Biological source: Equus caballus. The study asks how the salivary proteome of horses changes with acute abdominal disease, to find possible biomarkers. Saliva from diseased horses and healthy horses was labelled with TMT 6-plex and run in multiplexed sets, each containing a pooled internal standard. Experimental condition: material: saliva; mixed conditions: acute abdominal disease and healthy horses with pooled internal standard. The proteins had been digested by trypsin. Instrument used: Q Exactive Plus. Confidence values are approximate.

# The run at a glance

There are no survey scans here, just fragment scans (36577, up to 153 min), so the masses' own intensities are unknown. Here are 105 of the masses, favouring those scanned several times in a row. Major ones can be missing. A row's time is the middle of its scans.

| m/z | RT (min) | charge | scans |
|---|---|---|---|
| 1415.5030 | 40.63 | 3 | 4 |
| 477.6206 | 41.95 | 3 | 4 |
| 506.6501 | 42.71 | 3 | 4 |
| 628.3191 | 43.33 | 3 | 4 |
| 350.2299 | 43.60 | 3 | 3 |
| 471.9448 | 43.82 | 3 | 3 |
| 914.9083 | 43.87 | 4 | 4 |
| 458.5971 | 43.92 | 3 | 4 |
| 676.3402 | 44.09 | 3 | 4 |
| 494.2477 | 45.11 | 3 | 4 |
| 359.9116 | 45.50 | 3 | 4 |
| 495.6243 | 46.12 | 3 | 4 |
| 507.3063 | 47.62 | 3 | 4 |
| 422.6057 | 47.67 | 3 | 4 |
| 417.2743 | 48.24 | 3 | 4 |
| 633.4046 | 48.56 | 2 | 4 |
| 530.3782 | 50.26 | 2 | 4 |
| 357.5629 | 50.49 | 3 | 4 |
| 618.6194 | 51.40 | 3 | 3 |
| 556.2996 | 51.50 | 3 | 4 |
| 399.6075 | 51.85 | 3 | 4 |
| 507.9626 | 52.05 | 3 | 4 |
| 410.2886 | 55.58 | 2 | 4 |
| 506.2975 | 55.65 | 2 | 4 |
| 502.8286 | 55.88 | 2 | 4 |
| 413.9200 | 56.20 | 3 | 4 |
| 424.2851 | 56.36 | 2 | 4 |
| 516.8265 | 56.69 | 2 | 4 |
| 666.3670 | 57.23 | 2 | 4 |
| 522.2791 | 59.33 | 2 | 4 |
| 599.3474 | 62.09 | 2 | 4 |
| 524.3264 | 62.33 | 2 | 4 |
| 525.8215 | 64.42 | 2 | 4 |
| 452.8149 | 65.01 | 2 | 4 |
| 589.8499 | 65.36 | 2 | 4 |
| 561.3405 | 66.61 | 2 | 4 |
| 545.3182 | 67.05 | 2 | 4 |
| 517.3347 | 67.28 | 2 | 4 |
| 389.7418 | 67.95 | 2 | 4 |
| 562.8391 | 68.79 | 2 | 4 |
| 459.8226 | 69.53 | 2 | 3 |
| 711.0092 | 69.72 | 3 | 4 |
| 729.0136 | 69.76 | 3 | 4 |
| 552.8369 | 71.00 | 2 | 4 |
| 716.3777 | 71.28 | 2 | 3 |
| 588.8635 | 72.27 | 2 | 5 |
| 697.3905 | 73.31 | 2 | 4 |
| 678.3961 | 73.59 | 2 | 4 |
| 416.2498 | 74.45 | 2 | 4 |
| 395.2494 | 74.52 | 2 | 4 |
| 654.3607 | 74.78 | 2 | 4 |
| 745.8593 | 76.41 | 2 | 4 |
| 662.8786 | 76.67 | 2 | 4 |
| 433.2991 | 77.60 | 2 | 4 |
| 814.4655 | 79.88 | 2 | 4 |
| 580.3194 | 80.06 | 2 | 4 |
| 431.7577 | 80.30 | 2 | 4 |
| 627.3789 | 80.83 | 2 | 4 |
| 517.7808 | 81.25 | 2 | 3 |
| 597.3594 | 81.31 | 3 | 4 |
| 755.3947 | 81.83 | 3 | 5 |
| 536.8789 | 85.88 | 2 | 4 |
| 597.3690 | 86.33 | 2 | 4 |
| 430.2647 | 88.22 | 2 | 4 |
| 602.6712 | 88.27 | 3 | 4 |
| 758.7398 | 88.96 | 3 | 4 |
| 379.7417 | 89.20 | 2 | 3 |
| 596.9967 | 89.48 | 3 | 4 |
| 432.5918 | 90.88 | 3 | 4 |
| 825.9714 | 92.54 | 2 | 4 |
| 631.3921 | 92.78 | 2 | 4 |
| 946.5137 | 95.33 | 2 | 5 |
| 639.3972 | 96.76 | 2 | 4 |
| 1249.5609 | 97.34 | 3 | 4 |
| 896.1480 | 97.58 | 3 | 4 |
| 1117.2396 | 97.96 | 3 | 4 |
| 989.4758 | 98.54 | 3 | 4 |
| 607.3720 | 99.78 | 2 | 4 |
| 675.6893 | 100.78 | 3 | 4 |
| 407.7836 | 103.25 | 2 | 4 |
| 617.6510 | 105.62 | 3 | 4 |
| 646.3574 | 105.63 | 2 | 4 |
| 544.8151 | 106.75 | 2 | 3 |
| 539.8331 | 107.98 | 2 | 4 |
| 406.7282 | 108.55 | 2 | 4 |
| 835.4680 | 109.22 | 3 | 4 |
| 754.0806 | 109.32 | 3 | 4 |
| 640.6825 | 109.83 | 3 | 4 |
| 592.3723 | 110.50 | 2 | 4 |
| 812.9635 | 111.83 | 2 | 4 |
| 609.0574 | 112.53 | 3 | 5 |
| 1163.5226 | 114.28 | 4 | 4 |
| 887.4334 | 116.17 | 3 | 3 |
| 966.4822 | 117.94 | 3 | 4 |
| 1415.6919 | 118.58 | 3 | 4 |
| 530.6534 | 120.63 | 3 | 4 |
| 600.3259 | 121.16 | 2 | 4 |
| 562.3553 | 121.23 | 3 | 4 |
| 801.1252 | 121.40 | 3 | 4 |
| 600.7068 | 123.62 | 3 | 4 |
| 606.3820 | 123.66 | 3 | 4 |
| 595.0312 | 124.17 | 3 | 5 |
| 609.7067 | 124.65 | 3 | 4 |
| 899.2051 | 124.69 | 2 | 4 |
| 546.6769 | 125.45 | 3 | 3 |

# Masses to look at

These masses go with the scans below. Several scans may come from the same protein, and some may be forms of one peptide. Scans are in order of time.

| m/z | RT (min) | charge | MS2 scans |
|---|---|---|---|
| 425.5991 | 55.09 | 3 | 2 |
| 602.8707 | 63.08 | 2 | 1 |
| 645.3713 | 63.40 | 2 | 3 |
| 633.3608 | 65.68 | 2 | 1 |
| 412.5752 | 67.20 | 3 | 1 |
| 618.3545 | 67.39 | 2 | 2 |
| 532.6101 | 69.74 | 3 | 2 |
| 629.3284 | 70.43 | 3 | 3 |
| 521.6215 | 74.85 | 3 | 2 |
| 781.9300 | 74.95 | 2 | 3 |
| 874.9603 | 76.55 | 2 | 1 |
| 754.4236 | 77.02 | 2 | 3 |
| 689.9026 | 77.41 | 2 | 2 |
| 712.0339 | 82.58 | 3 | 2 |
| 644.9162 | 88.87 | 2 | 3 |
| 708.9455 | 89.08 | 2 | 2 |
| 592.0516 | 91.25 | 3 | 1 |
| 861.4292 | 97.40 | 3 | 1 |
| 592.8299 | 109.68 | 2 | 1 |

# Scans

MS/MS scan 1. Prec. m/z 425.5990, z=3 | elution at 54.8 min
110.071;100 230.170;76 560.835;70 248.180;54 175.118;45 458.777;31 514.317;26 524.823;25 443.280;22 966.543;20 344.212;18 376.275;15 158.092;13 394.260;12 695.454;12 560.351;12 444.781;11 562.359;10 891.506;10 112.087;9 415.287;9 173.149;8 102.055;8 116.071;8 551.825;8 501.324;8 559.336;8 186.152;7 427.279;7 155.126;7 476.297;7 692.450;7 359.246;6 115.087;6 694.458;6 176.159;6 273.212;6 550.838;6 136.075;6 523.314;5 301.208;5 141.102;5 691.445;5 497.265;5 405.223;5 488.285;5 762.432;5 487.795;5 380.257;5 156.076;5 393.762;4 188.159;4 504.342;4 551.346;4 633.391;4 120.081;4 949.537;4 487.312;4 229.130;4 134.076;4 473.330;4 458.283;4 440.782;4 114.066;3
Leading candidate: [+229.1629]-AK[+229.1629]EELAR
P(correct): 90%
Matched peaks: 102.055: Imm-E; 112.087: Imm-R-NH3; 158.092: y(1)-NH3; 175.118: y(1); 229.130: y(2)-NH3; 230.170: tag ion; 273.212: a(1); 301.208: b(1); 359.246: y(3); 394.260: b(3)^2; 458.777: b(4)^2; 487.795: y(6)^2; 488.285: y(4); 550.838: b(6)^2

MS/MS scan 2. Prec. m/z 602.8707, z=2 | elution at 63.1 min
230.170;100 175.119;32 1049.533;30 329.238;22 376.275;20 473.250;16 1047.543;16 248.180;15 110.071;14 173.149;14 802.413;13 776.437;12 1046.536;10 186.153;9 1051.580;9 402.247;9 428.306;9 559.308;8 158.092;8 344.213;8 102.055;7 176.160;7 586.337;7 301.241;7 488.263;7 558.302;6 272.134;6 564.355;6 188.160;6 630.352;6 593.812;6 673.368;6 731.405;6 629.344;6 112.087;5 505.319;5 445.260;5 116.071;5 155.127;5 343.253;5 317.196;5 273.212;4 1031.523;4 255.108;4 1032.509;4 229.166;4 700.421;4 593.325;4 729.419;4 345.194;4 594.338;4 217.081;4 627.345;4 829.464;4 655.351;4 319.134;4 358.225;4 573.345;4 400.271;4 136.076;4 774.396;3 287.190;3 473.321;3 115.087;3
Leading candidate: no reliable match

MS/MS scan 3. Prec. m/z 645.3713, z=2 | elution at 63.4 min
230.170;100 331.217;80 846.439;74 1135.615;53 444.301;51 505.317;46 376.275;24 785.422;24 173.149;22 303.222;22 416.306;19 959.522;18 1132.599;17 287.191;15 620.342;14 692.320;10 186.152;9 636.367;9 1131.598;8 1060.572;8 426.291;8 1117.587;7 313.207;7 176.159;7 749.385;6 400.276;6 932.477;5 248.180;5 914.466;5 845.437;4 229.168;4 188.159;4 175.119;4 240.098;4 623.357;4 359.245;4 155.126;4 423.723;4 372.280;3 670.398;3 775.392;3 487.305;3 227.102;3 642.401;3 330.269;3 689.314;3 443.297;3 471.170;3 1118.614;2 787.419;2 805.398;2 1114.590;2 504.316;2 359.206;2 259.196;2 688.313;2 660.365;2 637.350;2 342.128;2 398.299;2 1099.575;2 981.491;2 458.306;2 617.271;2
Leading candidate: [+229.1629]-TLPEDEK[+229.1629]
P(correct): 99%
Protein: Albumin (ALB, P35747)
Matched peaks: 227.102: int(PE); 230.170: tag ion; 303.222: a(1); 331.217: b(1); 342.128: int(PED); 359.245: y(1)-NH3; 376.275: y(1); 416.306: a(2); 423.723: y(5)^2; 426.291: b(2)-H2O; 444.301: b(2); 471.170: int(PEDE); 487.305: y(2)-H2O; 505.317: y(2); 620.342: y(3); 636.367: precursor-H2O^2; 642.401: a(4); 670.398: b(4); 749.385: y(4); 785.422: b(5); 846.439: y(5); 914.466: b(6); 959.522: y(6)

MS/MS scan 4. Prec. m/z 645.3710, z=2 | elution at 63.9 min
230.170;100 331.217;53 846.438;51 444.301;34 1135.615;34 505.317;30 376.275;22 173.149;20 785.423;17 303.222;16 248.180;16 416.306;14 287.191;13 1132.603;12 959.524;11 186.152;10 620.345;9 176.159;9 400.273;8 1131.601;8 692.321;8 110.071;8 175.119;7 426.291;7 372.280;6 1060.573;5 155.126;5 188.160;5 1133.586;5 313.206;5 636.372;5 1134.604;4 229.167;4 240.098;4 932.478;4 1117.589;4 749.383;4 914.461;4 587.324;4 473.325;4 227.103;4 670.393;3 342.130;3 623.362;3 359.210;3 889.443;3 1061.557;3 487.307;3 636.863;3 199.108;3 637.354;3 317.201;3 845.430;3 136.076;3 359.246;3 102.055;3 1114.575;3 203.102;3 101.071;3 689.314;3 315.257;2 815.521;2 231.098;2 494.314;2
Same precursor as scan 3. Recurring here: that scan's b(5), b(6), y(1), y(2), y(3), y(4), y(5) and y(6).
Leading candidate: [+229.1629]-TLPEDEK[+229.1629]
P(correct): 99%
Protein: Albumin (ALB, P35747)
Matched peaks: 102.055: Imm-E; 199.108: int(PE-CO); 227.103: int(PE); 230.170: tag ion; 303.222: a(1); 331.217: b(1); 342.130: int(PED); 359.246: y(1)-NH3; 376.275: y(1); 416.306: a(2); 426.291: b(2)-H2O; 444.301: b(2); 487.307: y(2)-H2O; 505.317: y(2); 620.345: y(3); 670.393: b(4); 749.383: y(4); 785.423: b(5); 846.438: y(5); 914.461: b(6); 959.524: y(6)

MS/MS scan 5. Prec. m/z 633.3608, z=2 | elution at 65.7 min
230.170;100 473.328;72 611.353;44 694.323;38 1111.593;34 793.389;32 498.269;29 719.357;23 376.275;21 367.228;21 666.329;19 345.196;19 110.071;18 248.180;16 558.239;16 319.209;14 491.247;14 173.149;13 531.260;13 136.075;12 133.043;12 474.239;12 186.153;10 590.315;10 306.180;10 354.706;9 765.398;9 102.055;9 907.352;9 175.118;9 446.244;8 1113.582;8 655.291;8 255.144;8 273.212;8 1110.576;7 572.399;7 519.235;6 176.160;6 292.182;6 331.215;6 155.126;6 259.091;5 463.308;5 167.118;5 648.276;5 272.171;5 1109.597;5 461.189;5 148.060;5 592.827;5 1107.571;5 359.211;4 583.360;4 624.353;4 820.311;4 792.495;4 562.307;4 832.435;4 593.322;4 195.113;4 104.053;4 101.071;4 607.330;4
Leading candidate: [+229.1629]-DEGYVPK[+229.1629]
P(correct): 99%
Protein: Albumin (ALB, P35747)
Matched peaks: 102.055: Imm-E; 136.075: Imm-Y; 230.170: tag ion; 345.196: b(1); 376.275: y(1); 446.244: a(2); 473.328: y(2); 474.239: b(2); 531.260: b(3); 572.399: y(3); 624.353: precursor-H2O^2; 666.329: a(4); 694.323: b(4); 765.398: a(5); 793.389: b(5)

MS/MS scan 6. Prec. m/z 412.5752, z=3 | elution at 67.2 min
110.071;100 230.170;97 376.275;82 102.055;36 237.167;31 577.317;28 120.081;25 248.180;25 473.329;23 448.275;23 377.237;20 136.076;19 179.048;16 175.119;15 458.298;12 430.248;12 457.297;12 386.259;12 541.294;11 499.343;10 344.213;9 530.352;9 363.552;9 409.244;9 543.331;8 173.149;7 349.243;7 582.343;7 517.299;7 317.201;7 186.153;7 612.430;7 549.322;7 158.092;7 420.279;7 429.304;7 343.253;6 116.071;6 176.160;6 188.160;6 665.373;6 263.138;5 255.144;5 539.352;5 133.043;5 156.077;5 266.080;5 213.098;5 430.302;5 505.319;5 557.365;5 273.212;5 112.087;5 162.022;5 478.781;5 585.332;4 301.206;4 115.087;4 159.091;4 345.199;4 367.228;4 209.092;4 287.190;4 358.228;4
Leading candidate: [+229.1629]-FAEEGPK[+229.1629]
P(correct): 90%
Protein: Albumin (ALB, P35747)
Matched peaks: 102.055: Imm-E; 120.081: Imm-F; 230.170: tag ion; 237.167: y(2)^2; 349.243: a(1); 376.275: y(1); 377.237: b(1); 420.279: a(2); 448.275: b(2); 473.329: y(2); 530.352: y(3); 549.322: a(3); 577.317: b(3)

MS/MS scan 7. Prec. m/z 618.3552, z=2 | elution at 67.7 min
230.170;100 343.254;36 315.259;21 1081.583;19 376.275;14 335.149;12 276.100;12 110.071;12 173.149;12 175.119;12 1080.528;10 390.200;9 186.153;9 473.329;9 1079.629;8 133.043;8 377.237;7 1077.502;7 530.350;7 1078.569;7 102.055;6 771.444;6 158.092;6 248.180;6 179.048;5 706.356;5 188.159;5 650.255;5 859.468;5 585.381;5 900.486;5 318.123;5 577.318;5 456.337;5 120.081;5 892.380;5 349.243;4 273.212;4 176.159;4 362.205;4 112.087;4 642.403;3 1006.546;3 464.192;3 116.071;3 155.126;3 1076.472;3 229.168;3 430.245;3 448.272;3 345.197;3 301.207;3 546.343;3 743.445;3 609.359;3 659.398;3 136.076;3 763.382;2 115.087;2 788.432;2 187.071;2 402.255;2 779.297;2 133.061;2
The same neutral mass as scan 6, at another charge and at about the same time. The peaks in common include scan 6's b(1), b(2), b(3), y(1), y(2) and y(3).
Leading candidate: [+229.1629]-FAEEGPK[+229.1629]
P(correct): 99%
Protein: Albumin (ALB, P35747)
Matched peaks: 102.055: Imm-E; 120.081: Imm-F; 230.170: tag ion; 349.243: a(1); 376.275: y(1); 377.237: b(1); 430.245: y(6)^2; 448.272: b(2); 473.329: y(2); 530.350: y(3); 577.318: b(3); 609.359: precursor-H2O^2; 659.398: y(4); 706.356: b(4); 763.382: b(5); 788.432: y(5); 859.468: y(6)

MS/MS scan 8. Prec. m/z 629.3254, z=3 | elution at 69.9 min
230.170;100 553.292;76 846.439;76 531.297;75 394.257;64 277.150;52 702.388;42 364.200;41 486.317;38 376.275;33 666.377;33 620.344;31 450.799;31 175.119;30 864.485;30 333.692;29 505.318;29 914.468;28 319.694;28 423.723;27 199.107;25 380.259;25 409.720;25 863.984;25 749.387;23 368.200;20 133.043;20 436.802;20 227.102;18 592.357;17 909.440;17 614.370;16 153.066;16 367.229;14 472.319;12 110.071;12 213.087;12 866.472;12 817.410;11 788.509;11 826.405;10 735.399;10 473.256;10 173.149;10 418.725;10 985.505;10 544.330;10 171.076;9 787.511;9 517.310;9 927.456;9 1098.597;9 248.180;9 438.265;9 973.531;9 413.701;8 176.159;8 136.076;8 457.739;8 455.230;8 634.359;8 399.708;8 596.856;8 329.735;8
Relative to scan 3, this peptide measures about 596.23 Da heavier. The peaks in common include that scan's y(1), y(2), y(3), y(4), y(5) and y(5)^2. Shifted by that mass: that scan's b(1) to 927.456 (b(6) here).
Leading candidate: [+229.1629]-HADIC[+57.0215]TLPEDEK[+229.1629]
P(correct): 90%
Protein: Albumin (ALB, P35747)
Matched peaks: 110.071: Imm-H; 133.043: Imm-C(cam); 230.170: tag ion; 277.150: b(3)^2; 333.692: b(4)^2; 367.229: b(1); 376.275: y(1); 423.723: y(5)^2; 438.265: b(2); 455.230: b(6)-H2O^2; 505.318: y(2); 553.292: b(3); 620.344: y(3); 666.377: b(4); 749.387: y(4); 826.405: b(5); 846.439: y(5); 909.440: b(6)-H2O; 927.456: b(6)

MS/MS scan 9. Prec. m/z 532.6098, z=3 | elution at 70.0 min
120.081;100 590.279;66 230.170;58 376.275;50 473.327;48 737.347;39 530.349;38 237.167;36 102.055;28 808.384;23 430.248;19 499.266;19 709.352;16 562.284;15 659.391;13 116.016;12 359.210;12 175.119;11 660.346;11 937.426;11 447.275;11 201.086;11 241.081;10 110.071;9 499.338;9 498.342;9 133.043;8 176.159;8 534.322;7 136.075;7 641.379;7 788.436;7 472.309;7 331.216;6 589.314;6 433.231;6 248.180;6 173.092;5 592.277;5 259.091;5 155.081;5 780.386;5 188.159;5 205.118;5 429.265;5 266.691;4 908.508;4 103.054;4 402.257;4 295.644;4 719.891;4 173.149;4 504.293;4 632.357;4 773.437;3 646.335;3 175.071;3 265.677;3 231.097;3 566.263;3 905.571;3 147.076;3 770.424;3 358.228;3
Compared with scan 6, the neutral mass is about 360.10 Da heavier. Shared peaks include scan 6's y(1), y(2), y(2)^2 and y(3). Moved by the same mass: that scan's b(1) to 737.347 (b(4) here), b(2) to 808.384 (b(5) here), b(3) to 937.426 (b(6) here).
Leading candidate: [+229.1629]-EAC[+57.0215]FAEEGPK[+229.1629]
P(correct): 99%
Protein: Albumin (ALB, P35747)
Matched peaks: 102.055: Imm-E; 120.081: Imm-F; 133.043: Imm-C(cam); 155.081: int(GP); 173.092: int(AE-CO); 201.086: int(AE); 230.170: tag ion; 231.097: int(EE-CO); 237.167: y(2)^2; 241.081: int(EE-H2O); 259.091: int(EE); 265.677: y(3)^2; 331.216: a(1); 359.210: b(1); 376.275: y(1); 402.257: a(2); 430.248: b(2); 473.327: y(2); 530.349: y(3); 562.284: a(3); 590.279: b(3); 641.379: y(4)-H2O; 659.391: y(4); 709.352: a(4); 737.347: b(4); 770.424: y(5)-H2O; 780.386: a(5); 788.436: y(5); 808.384: b(5); 937.426: b(6)

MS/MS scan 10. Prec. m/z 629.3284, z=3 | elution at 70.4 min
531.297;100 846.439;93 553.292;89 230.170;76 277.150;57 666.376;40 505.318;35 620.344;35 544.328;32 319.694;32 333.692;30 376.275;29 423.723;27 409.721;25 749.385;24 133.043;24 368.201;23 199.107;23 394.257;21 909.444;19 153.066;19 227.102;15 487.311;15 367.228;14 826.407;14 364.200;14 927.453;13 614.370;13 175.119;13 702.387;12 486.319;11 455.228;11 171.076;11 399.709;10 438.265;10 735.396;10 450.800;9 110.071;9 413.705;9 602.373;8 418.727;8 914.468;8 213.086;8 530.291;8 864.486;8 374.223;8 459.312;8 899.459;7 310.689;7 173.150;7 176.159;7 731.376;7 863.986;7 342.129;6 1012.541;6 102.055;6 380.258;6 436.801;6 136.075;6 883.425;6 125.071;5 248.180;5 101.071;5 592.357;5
Same precursor as scan 8. Recurring here: that scan's b(5), b(6), y(1), y(2), y(3), y(4), y(5) and y(5)^2.
Leading candidate: [+229.1629]-HADIC[+57.0215]TLPEDEK[+229.1629]
P(correct): 99%
Protein: Albumin (ALB, P35747)
Matched peaks: 102.055: Imm-E; 110.071: Imm-H; 133.043: Imm-C(cam); 199.107: int(PE-CO); 227.102: int(PE); 230.170: tag ion; 277.150: b(3)^2; 333.692: b(4)^2; 342.129: int(PED); 367.228: b(1); 376.275: y(1); 413.705: b(5)^2; 423.723: y(5)^2; 438.265: b(2); 455.228: b(6)-H2O^2; 487.311: y(2)-H2O; 505.318: y(2); 553.292: b(3); 620.344: y(3); 666.376: b(4); 731.376: y(4)-H2O; 749.385: y(4); 826.407: b(5); 846.439: y(5); 899.459: a(6); 909.444: b(6)-H2O; 927.453: b(6)

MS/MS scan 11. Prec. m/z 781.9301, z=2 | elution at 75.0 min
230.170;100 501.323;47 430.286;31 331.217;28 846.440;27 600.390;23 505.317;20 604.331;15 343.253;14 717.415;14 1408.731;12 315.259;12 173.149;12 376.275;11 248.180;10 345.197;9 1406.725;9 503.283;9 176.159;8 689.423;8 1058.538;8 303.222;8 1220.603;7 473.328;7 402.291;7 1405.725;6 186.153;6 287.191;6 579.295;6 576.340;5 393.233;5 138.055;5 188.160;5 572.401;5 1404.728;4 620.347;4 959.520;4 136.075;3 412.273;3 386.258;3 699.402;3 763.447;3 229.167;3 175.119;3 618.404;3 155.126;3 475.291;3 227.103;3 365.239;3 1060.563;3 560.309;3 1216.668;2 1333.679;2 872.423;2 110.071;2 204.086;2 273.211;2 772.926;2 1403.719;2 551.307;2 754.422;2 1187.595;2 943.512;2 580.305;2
Relative to scan 3, the neutral mass is about 273.12 Da heavier. Shared peaks include scan 3's y(1), y(2), y(3), y(5) and y(6). Shifted by that mass: that scan's b(1) to 604.331 (b(3) here), b(2) to 717.415 (b(4) here), b(4) to 943.512 (b(6) here), b(5) to 1058.538 (b(7) here).
Leading candidate: [+229.1629]-IC[+57.0215]TLPEDEK[+229.1629]
P(correct): 99%
Protein: Albumin (ALB, P35747)
Matched peaks: 230.170: tag ion; 315.259: a(1); 343.253: b(1); 376.275: y(1); 475.291: a(2); 503.283: b(2); 505.317: y(2); 576.340: a(3); 604.331: b(3); 620.347: y(3); 689.423: a(4); 699.402: b(4)-H2O; 717.415: b(4); 772.926: precursor-H2O^2; 846.440: y(5); 943.512: b(6); 959.520: y(6); 1058.538: b(7); 1060.563: y(7); 1220.603: y(8)

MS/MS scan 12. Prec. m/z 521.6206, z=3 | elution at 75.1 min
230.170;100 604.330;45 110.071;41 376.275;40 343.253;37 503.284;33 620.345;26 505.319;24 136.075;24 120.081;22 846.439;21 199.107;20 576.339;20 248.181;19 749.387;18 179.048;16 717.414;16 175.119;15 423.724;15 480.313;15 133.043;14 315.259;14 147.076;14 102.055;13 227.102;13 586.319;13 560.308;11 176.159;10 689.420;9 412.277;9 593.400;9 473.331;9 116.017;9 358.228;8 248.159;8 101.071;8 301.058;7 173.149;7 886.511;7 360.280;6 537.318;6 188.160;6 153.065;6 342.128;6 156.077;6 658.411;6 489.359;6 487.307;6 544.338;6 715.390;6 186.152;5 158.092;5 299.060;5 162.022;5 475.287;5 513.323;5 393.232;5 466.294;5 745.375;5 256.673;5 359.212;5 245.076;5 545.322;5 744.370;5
Same neutral mass as scan 11, in a different charge state and at about the same time. Recurring here: that scan's b(1), b(2), b(3), b(4), y(1), y(2), y(3) and y(5).
Leading candidate: [+229.1629]-IC[+57.0215]TLPEDEK[+229.1629]
P(correct): 99%
Protein: Albumin (ALB, P35747)
Matched peaks: 102.055: Imm-E; 133.043: Imm-C(cam); 230.170: tag ion; 315.259: a(1); 342.128: int(PED); 343.253: b(1); 376.275: y(1); 423.724: y(5)^2; 475.287: a(2); 487.307: y(2)-H2O; 503.284: b(2); 505.319: y(2); 576.339: a(3); 586.319: b(3)-H2O; 604.330: b(3); 620.345: y(3); 689.420: a(4); 717.414: b(4); 749.387: y(4); 846.439: y(5)

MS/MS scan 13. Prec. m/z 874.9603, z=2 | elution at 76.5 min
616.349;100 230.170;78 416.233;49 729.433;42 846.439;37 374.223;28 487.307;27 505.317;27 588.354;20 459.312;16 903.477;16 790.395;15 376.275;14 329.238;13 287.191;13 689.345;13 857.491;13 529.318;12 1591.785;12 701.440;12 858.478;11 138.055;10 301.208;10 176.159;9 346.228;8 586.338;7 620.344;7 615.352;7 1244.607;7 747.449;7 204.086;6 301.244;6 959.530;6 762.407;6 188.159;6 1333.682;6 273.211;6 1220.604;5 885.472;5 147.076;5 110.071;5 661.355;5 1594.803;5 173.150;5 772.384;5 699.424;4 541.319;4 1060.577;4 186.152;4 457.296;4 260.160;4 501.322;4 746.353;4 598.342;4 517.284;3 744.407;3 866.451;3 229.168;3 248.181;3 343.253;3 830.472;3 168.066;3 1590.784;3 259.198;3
Relative to scan 8, the neutral mass is about 137.05 Da lighter. Recurring here: scan 8's y(1), y(2), y(3) and y(5). Moved by the same mass: scan 8's b(3) to 416.233 (b(2) here), b(4) to 529.318 (b(3) here), b(5) to 689.345 (b(4) here), b(6) to 790.395 (b(5) here).
Leading candidate: [+229.1629]-ADIC[+57.0215]TLPEDEK[+229.1629]
P(correct): 99%
Protein: Albumin (ALB, P35747)
Matched peaks: 230.170: tag ion; 273.211: a(1); 301.208: b(1); 376.275: y(1); 416.233: b(2); 487.307: y(2)-H2O; 501.322: a(3); 505.317: y(2); 529.318: b(3); 620.344: y(3); 661.355: a(4); 689.345: b(4); 772.384: b(5)-H2O; 790.395: b(5); 846.439: y(5); 866.451: precursor-NH3^2; 885.472: b(6)-H2O; 903.477: b(6); 959.530: y(6); 1060.577: y(7); 1220.604: y(8); 1244.607: b(9); 1333.682: y(9)

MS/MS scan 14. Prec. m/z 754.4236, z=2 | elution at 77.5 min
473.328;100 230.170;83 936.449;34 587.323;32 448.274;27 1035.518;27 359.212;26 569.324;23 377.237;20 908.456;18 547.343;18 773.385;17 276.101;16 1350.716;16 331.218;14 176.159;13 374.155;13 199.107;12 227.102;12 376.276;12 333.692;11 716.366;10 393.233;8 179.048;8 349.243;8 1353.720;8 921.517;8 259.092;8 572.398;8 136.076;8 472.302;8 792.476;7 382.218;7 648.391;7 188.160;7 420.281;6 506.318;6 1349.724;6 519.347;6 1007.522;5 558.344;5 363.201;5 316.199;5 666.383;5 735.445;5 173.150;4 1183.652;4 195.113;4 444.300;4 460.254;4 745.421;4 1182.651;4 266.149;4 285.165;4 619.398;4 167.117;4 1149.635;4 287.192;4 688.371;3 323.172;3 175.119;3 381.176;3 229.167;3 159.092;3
Relative to scan 5, the neutral mass is about 242.13 Da heavier. The peaks in common include that scan's y(1), y(2) and y(3). Moved by the same mass: that scan's b(1) to 587.323 (b(3) here), b(2) to 716.366 (b(4) here), b(3) to 773.385 (b(5) here), b(4) to 936.449 (b(6) here), b(5) to 1035.518 (b(7) here).
Leading candidate: [+229.1629]-ELDEGYVPK[+229.1629]
P(correct): 99%
Protein: Albumin (ALB, P35747)
Matched peaks: 136.076: Imm-Y; 230.170: tag ion; 331.218: a(1); 359.212: b(1); 376.276: y(1); 444.300: a(2); 472.302: b(2); 473.328: y(2); 572.398: y(3); 587.323: b(3); 688.371: a(4); 716.366: b(4); 745.421: precursor-H2O^2; 773.385: b(5); 792.476: y(5); 908.456: a(6); 921.517: y(6); 936.449: b(6); 1007.522: a(7); 1035.518: b(7); 1149.635: y(8)

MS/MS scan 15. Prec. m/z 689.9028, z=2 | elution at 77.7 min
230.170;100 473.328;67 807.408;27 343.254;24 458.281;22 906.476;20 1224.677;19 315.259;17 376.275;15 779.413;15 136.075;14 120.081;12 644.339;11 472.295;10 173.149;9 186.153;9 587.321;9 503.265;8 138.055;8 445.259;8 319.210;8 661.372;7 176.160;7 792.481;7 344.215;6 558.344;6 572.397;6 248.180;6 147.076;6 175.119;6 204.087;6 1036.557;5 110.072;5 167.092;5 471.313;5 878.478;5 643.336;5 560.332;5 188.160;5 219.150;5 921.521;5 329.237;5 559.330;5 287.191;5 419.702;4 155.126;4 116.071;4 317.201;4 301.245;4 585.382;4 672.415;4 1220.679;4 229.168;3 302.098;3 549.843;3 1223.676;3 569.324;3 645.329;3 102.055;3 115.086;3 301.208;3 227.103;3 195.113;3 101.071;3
Relative to scan 5, this peptide measures about 113.08 Da heavier. Recurring here: that scan's y(1), y(2) and y(3). Moved by the same mass: that scan's b(1) to 458.281 (b(2) here), b(2) to 587.321 (b(3) here), b(3) to 644.339 (b(4) here), b(4) to 807.408 (b(5) here), b(5) to 906.476 (b(6) here).
Leading candidate: [+229.1629]-LDEGYVPK[+229.1629]
P(correct): 99%
Protein: Albumin (ALB, P35747)
Matched peaks: 102.055: Imm-E; 136.075: Imm-Y; 230.170: tag ion; 302.098: int(DEG); 315.259: a(1); 343.254: b(1); 376.275: y(1); 458.281: b(2); 473.328: y(2); 559.330: a(3); 572.397: y(3); 587.321: b(3); 644.339: b(4); 779.413: a(5); 792.481: y(5); 807.408: b(5); 878.478: a(6); 906.476: b(6); 921.521: y(6); 1036.557: y(7)

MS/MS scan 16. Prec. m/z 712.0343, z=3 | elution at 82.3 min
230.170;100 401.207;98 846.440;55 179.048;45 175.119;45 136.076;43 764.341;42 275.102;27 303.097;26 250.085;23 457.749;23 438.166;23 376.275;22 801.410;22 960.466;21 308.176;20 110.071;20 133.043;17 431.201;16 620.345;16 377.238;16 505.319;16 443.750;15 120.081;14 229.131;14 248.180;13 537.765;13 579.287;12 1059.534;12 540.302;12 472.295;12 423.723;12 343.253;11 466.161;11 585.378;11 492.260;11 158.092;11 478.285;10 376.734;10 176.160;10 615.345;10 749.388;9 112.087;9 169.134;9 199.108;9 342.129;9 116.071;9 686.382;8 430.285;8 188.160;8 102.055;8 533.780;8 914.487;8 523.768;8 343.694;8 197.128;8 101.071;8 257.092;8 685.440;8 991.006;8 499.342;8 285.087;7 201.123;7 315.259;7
Compared with scan 10, the neutral mass is about 248.12 Da heavier. The peaks in common include scan 10's y(1), y(2), y(3), y(4), y(5) and y(5)^2. Shifted by that mass, divided by the ion's charge: scan 10's b(1) to 615.345 (b(3) here), b(2) to 686.382 (b(4) here), b(3) to 801.410 (b(5) here), b(3)^2 to 401.207 (b(5)^2 here), b(4) to 914.487 (b(6) here).
Leading candidate: [+229.1629]-TFHADIC[+57.0215]TLPEDEK[+229.1629]
P(correct): 98%
Protein: Albumin (ALB, P35747)
Matched peaks: 102.055: Imm-E; 110.071: Imm-H; 120.081: Imm-F; 133.043: Imm-C(cam); 230.170: tag ion; 308.176: b(3)^2; 342.129: int(PED); 343.694: b(4)^2; 376.275: y(1); 401.207: b(5)^2; 423.723: y(5)^2; 457.749: b(6)^2; 478.285: b(2); 505.319: y(2); 537.765: b(7)^2; 579.287: b(8)-H2O^2; 615.345: b(3); 620.345: y(3); 686.382: b(4); 749.388: y(4); 801.410: b(5); 846.440: y(5); 914.487: b(6)

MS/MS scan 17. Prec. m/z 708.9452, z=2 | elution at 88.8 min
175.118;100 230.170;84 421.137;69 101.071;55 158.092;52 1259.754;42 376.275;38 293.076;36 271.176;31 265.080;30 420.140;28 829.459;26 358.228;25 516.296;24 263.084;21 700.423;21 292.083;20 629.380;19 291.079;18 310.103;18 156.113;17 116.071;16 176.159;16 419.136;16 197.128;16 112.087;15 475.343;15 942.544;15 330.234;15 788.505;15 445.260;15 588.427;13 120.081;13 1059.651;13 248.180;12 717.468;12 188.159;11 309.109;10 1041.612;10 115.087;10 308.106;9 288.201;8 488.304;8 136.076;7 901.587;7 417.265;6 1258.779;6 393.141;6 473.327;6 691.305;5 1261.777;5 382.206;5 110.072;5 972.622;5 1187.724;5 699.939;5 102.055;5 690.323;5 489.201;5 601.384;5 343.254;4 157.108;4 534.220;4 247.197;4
Leading candidate: [+229.1629]-QSALAELVK[+229.1629]
P(correct): 99%
Protein: Albumin (ALB, P35747)
Matched peaks: 101.071: Imm-Q; 102.055: Imm-E; 230.170: tag ion; 330.234: a(1); 358.228: b(1); 376.275: y(1); 417.265: a(2); 445.260: b(2); 475.343: y(2); 488.304: a(3); 516.296: b(3); 588.427: y(3); 601.384: a(4); 629.380: b(4); 699.939: precursor-H2O^2; 700.423: b(5); 717.468: y(4); 788.505: y(5); 829.459: b(6); 901.587: y(6); 942.544: b(7); 972.622: y(7); 1041.612: b(8); 1059.651: y(8)

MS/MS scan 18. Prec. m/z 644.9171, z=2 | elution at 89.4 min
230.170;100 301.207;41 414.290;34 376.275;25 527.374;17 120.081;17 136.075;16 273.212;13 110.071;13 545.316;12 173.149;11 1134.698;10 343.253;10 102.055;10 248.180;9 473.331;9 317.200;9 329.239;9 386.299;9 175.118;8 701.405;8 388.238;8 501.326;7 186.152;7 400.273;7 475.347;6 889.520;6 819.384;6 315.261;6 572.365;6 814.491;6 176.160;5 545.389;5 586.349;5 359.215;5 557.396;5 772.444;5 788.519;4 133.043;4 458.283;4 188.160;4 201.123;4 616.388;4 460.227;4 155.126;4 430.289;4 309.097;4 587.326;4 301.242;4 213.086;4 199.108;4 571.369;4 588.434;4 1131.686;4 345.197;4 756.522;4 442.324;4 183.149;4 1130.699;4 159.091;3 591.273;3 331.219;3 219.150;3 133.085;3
Relative to scan 17, this peptide measures about 128.06 Da lighter. Recurring here: scan 17's y(1), y(2), y(3) and y(5). Moved by the same mass: that scan's b(2) to 317.200 (b(1) here), b(3) to 388.238 (b(2) here), b(4) to 501.326 (b(3) here), b(5) to 572.365 (b(4) here), b(6) to 701.405 (b(5) here).
Leading candidate: [+229.1629]-SALAELVK[+229.1629]
P(correct): 99%
Protein: Albumin (ALB, P35747)
Matched peaks: 102.055: Imm-E; 230.170: tag ion; 317.200: b(1); 376.275: y(1); 388.238: b(2); 473.331: a(3); 475.347: y(2); 501.326: b(3); 572.365: b(4); 588.434: y(3); 701.405: b(5); 788.519: y(5); 814.491: b(6)

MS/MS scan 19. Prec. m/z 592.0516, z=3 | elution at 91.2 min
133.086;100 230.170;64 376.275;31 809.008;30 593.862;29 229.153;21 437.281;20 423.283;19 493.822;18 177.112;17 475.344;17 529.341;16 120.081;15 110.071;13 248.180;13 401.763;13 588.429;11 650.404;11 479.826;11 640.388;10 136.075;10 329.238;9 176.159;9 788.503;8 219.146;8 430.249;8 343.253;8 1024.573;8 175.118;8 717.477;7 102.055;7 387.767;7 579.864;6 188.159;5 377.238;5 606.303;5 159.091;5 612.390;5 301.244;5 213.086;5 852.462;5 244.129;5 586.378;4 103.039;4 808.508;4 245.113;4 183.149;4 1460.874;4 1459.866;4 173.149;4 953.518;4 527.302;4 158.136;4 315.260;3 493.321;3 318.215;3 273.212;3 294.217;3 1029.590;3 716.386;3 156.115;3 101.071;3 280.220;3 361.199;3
Relative to scan 17, this peptide measures about 357.26 Da heavier. The peaks in common include that scan's y(1), y(2), y(3) and y(5).
Leading candidate: [+229.1629]-K[+229.1629]QSALAELVK[+229.1629]
P(correct): 99%
Protein: Albumin (ALB, P35747)
Matched peaks: 101.071: Imm-Q; 102.055: Imm-E; 230.170: tag ion; 294.217: b(1)^2; 376.275: y(1); 401.763: b(3)^2; 437.281: b(4)^2; 475.344: y(2); 493.822: b(5)^2; 529.341: b(6)^2; 586.378: precursor-NH3^3; 588.429: y(3); 593.862: b(7)^2; 650.404: b(8)^2; 788.503: y(5)

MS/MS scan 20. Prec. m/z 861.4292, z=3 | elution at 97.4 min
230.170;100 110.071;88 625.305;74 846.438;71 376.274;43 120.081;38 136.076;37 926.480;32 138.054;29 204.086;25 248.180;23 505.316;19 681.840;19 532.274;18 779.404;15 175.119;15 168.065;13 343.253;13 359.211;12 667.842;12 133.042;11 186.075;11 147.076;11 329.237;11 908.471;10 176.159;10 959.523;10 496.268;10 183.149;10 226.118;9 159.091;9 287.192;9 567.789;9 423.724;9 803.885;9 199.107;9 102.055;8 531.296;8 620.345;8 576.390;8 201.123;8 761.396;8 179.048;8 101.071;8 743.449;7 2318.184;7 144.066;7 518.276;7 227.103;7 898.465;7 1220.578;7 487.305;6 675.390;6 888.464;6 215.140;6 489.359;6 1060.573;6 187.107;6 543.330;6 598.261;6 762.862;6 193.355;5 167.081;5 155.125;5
Compared with scan 16, this peptide measures about 448.18 Da heavier. Recurring here: scan 16's y(1), y(2), y(3), y(5) and y(5)^2. Shifted by that mass, divided by the ion's charge: scan 16's b(2) to 926.480 (b(6) here), b(3)^2 to 532.274 (b(7)^2 here), b(4)^2 to 567.789 (b(8)^2 here), b(5)^2 to 625.305 (b(9)^2 here), b(6)^2 to 681.840 (b(10)^2 here).
Leading candidate: [+229.1629]-AETFTFHADIC[+57.0215]TLPEDEK[+229.1629]
P(correct): 99%
Protein: Albumin (ALB, P35747)
Matched peaks: 102.055: Imm-E; 110.071: Imm-H; 120.081: Imm-F; 133.042: Imm-C(cam); 199.107: int(PE-CO); 215.140: int(TL); 227.103: int(PE); 230.170: tag ion; 376.274: y(1); 423.724: y(5)^2; 487.305: y(2)-H2O; 505.316: y(2); 531.296: b(3); 532.274: b(7)^2; 567.789: b(8)^2; 620.345: y(3); 625.305: b(9)^2; 681.840: b(10)^2; 761.396: b(5)-H2O; 779.404: b(5); 846.438: y(5); 908.471: b(6)-H2O; 926.480: b(6); 959.523: y(6); 1060.573: y(7)

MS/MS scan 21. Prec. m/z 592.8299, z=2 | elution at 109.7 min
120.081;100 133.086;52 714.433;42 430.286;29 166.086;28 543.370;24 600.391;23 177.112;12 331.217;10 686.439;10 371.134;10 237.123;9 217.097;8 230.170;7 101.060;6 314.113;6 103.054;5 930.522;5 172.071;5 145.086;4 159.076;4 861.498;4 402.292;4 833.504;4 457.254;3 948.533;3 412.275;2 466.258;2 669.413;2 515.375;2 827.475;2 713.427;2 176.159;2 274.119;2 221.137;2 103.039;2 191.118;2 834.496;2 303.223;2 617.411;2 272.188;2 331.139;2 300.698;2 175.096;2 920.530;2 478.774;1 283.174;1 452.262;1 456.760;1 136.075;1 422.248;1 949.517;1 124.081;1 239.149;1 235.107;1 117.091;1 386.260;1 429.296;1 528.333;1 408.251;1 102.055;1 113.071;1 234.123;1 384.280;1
Leading candidate: [+229.1629]-TVLGNFSAF
P(correct): 99%
Protein: Albumin (ALB, P35747)
Matched peaks: 120.081: Imm-F; 159.076: int(SA); 166.086: y(1); 172.071: int(GN); 217.097: int(FS-H2O); 230.170: tag ion; 235.107: int(FS); 237.123: y(2); 303.223: a(1); 331.217: b(1); 402.292: a(2); 412.275: b(2)-H2O; 430.286: b(2); 515.375: a(3); 543.370: b(3); 600.391: b(4); 686.439: a(5); 714.433: b(5); 833.504: a(6); 861.498: b(6); 930.522: b(7)-H2O; 948.533: b(7)

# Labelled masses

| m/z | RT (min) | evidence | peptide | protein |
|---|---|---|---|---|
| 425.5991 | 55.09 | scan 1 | [+229.1629]-AK[+229.1629]EELAR | - |
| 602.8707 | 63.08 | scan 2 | unknown | - |
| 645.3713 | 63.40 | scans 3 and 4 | [+229.1629]-TLPEDEK[+229.1629] | ALB |
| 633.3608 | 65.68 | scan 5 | [+229.1629]-DEGYVPK[+229.1629] | ALB |
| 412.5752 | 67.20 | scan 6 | [+229.1629]-FAEEGPK[+229.1629] | ALB |
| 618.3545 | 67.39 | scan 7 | [+229.1629]-FAEEGPK[+229.1629] | ALB |
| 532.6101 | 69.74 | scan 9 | [+229.1629]-EAC[+57.0215]FAEEGPK[+229.1629] | ALB |
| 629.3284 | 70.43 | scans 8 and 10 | [+229.1629]-HADIC[+57.0215]TLPEDEK[+229.1629] | ALB |
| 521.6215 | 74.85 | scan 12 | [+229.1629]-IC[+57.0215]TLPEDEK[+229.1629] | ALB |
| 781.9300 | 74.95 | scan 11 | [+229.1629]-IC[+57.0215]TLPEDEK[+229.1629] | ALB |
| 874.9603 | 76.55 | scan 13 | [+229.1629]-ADIC[+57.0215]TLPEDEK[+229.1629] | ALB |
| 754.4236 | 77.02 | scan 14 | [+229.1629]-ELDEGYVPK[+229.1629] | ALB |
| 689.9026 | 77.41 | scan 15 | [+229.1629]-LDEGYVPK[+229.1629] | ALB |
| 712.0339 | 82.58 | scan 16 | [+229.1629]-TFHADIC[+57.0215]TLPEDEK[+229.1629] | ALB |
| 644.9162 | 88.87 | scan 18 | [+229.1629]-SALAELVK[+229.1629] | ALB |
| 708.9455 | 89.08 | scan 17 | [+229.1629]-QSALAELVK[+229.1629] | ALB |
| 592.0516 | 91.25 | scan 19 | [+229.1629]-K[+229.1629]QSALAELVK[+229.1629] | ALB |
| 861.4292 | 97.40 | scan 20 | [+229.1629]-AETFTFHADIC[+57.0215]TLPEDEK[+229.1629] | ALB |
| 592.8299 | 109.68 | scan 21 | [+229.1629]-TVLGNFSAF | ALB |

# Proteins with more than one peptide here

- Scans 3, 4, 5, 6, 7, 8, 9, 10, 11, 12, 13, 14, 15, 16, 17, 18, 19, 20 and 21: 15 peptides of Albumin (ALB, P35747). These scans cover residues 515-523, 527-544, 548-557, 569-577 and 588-597 of its 607 residues.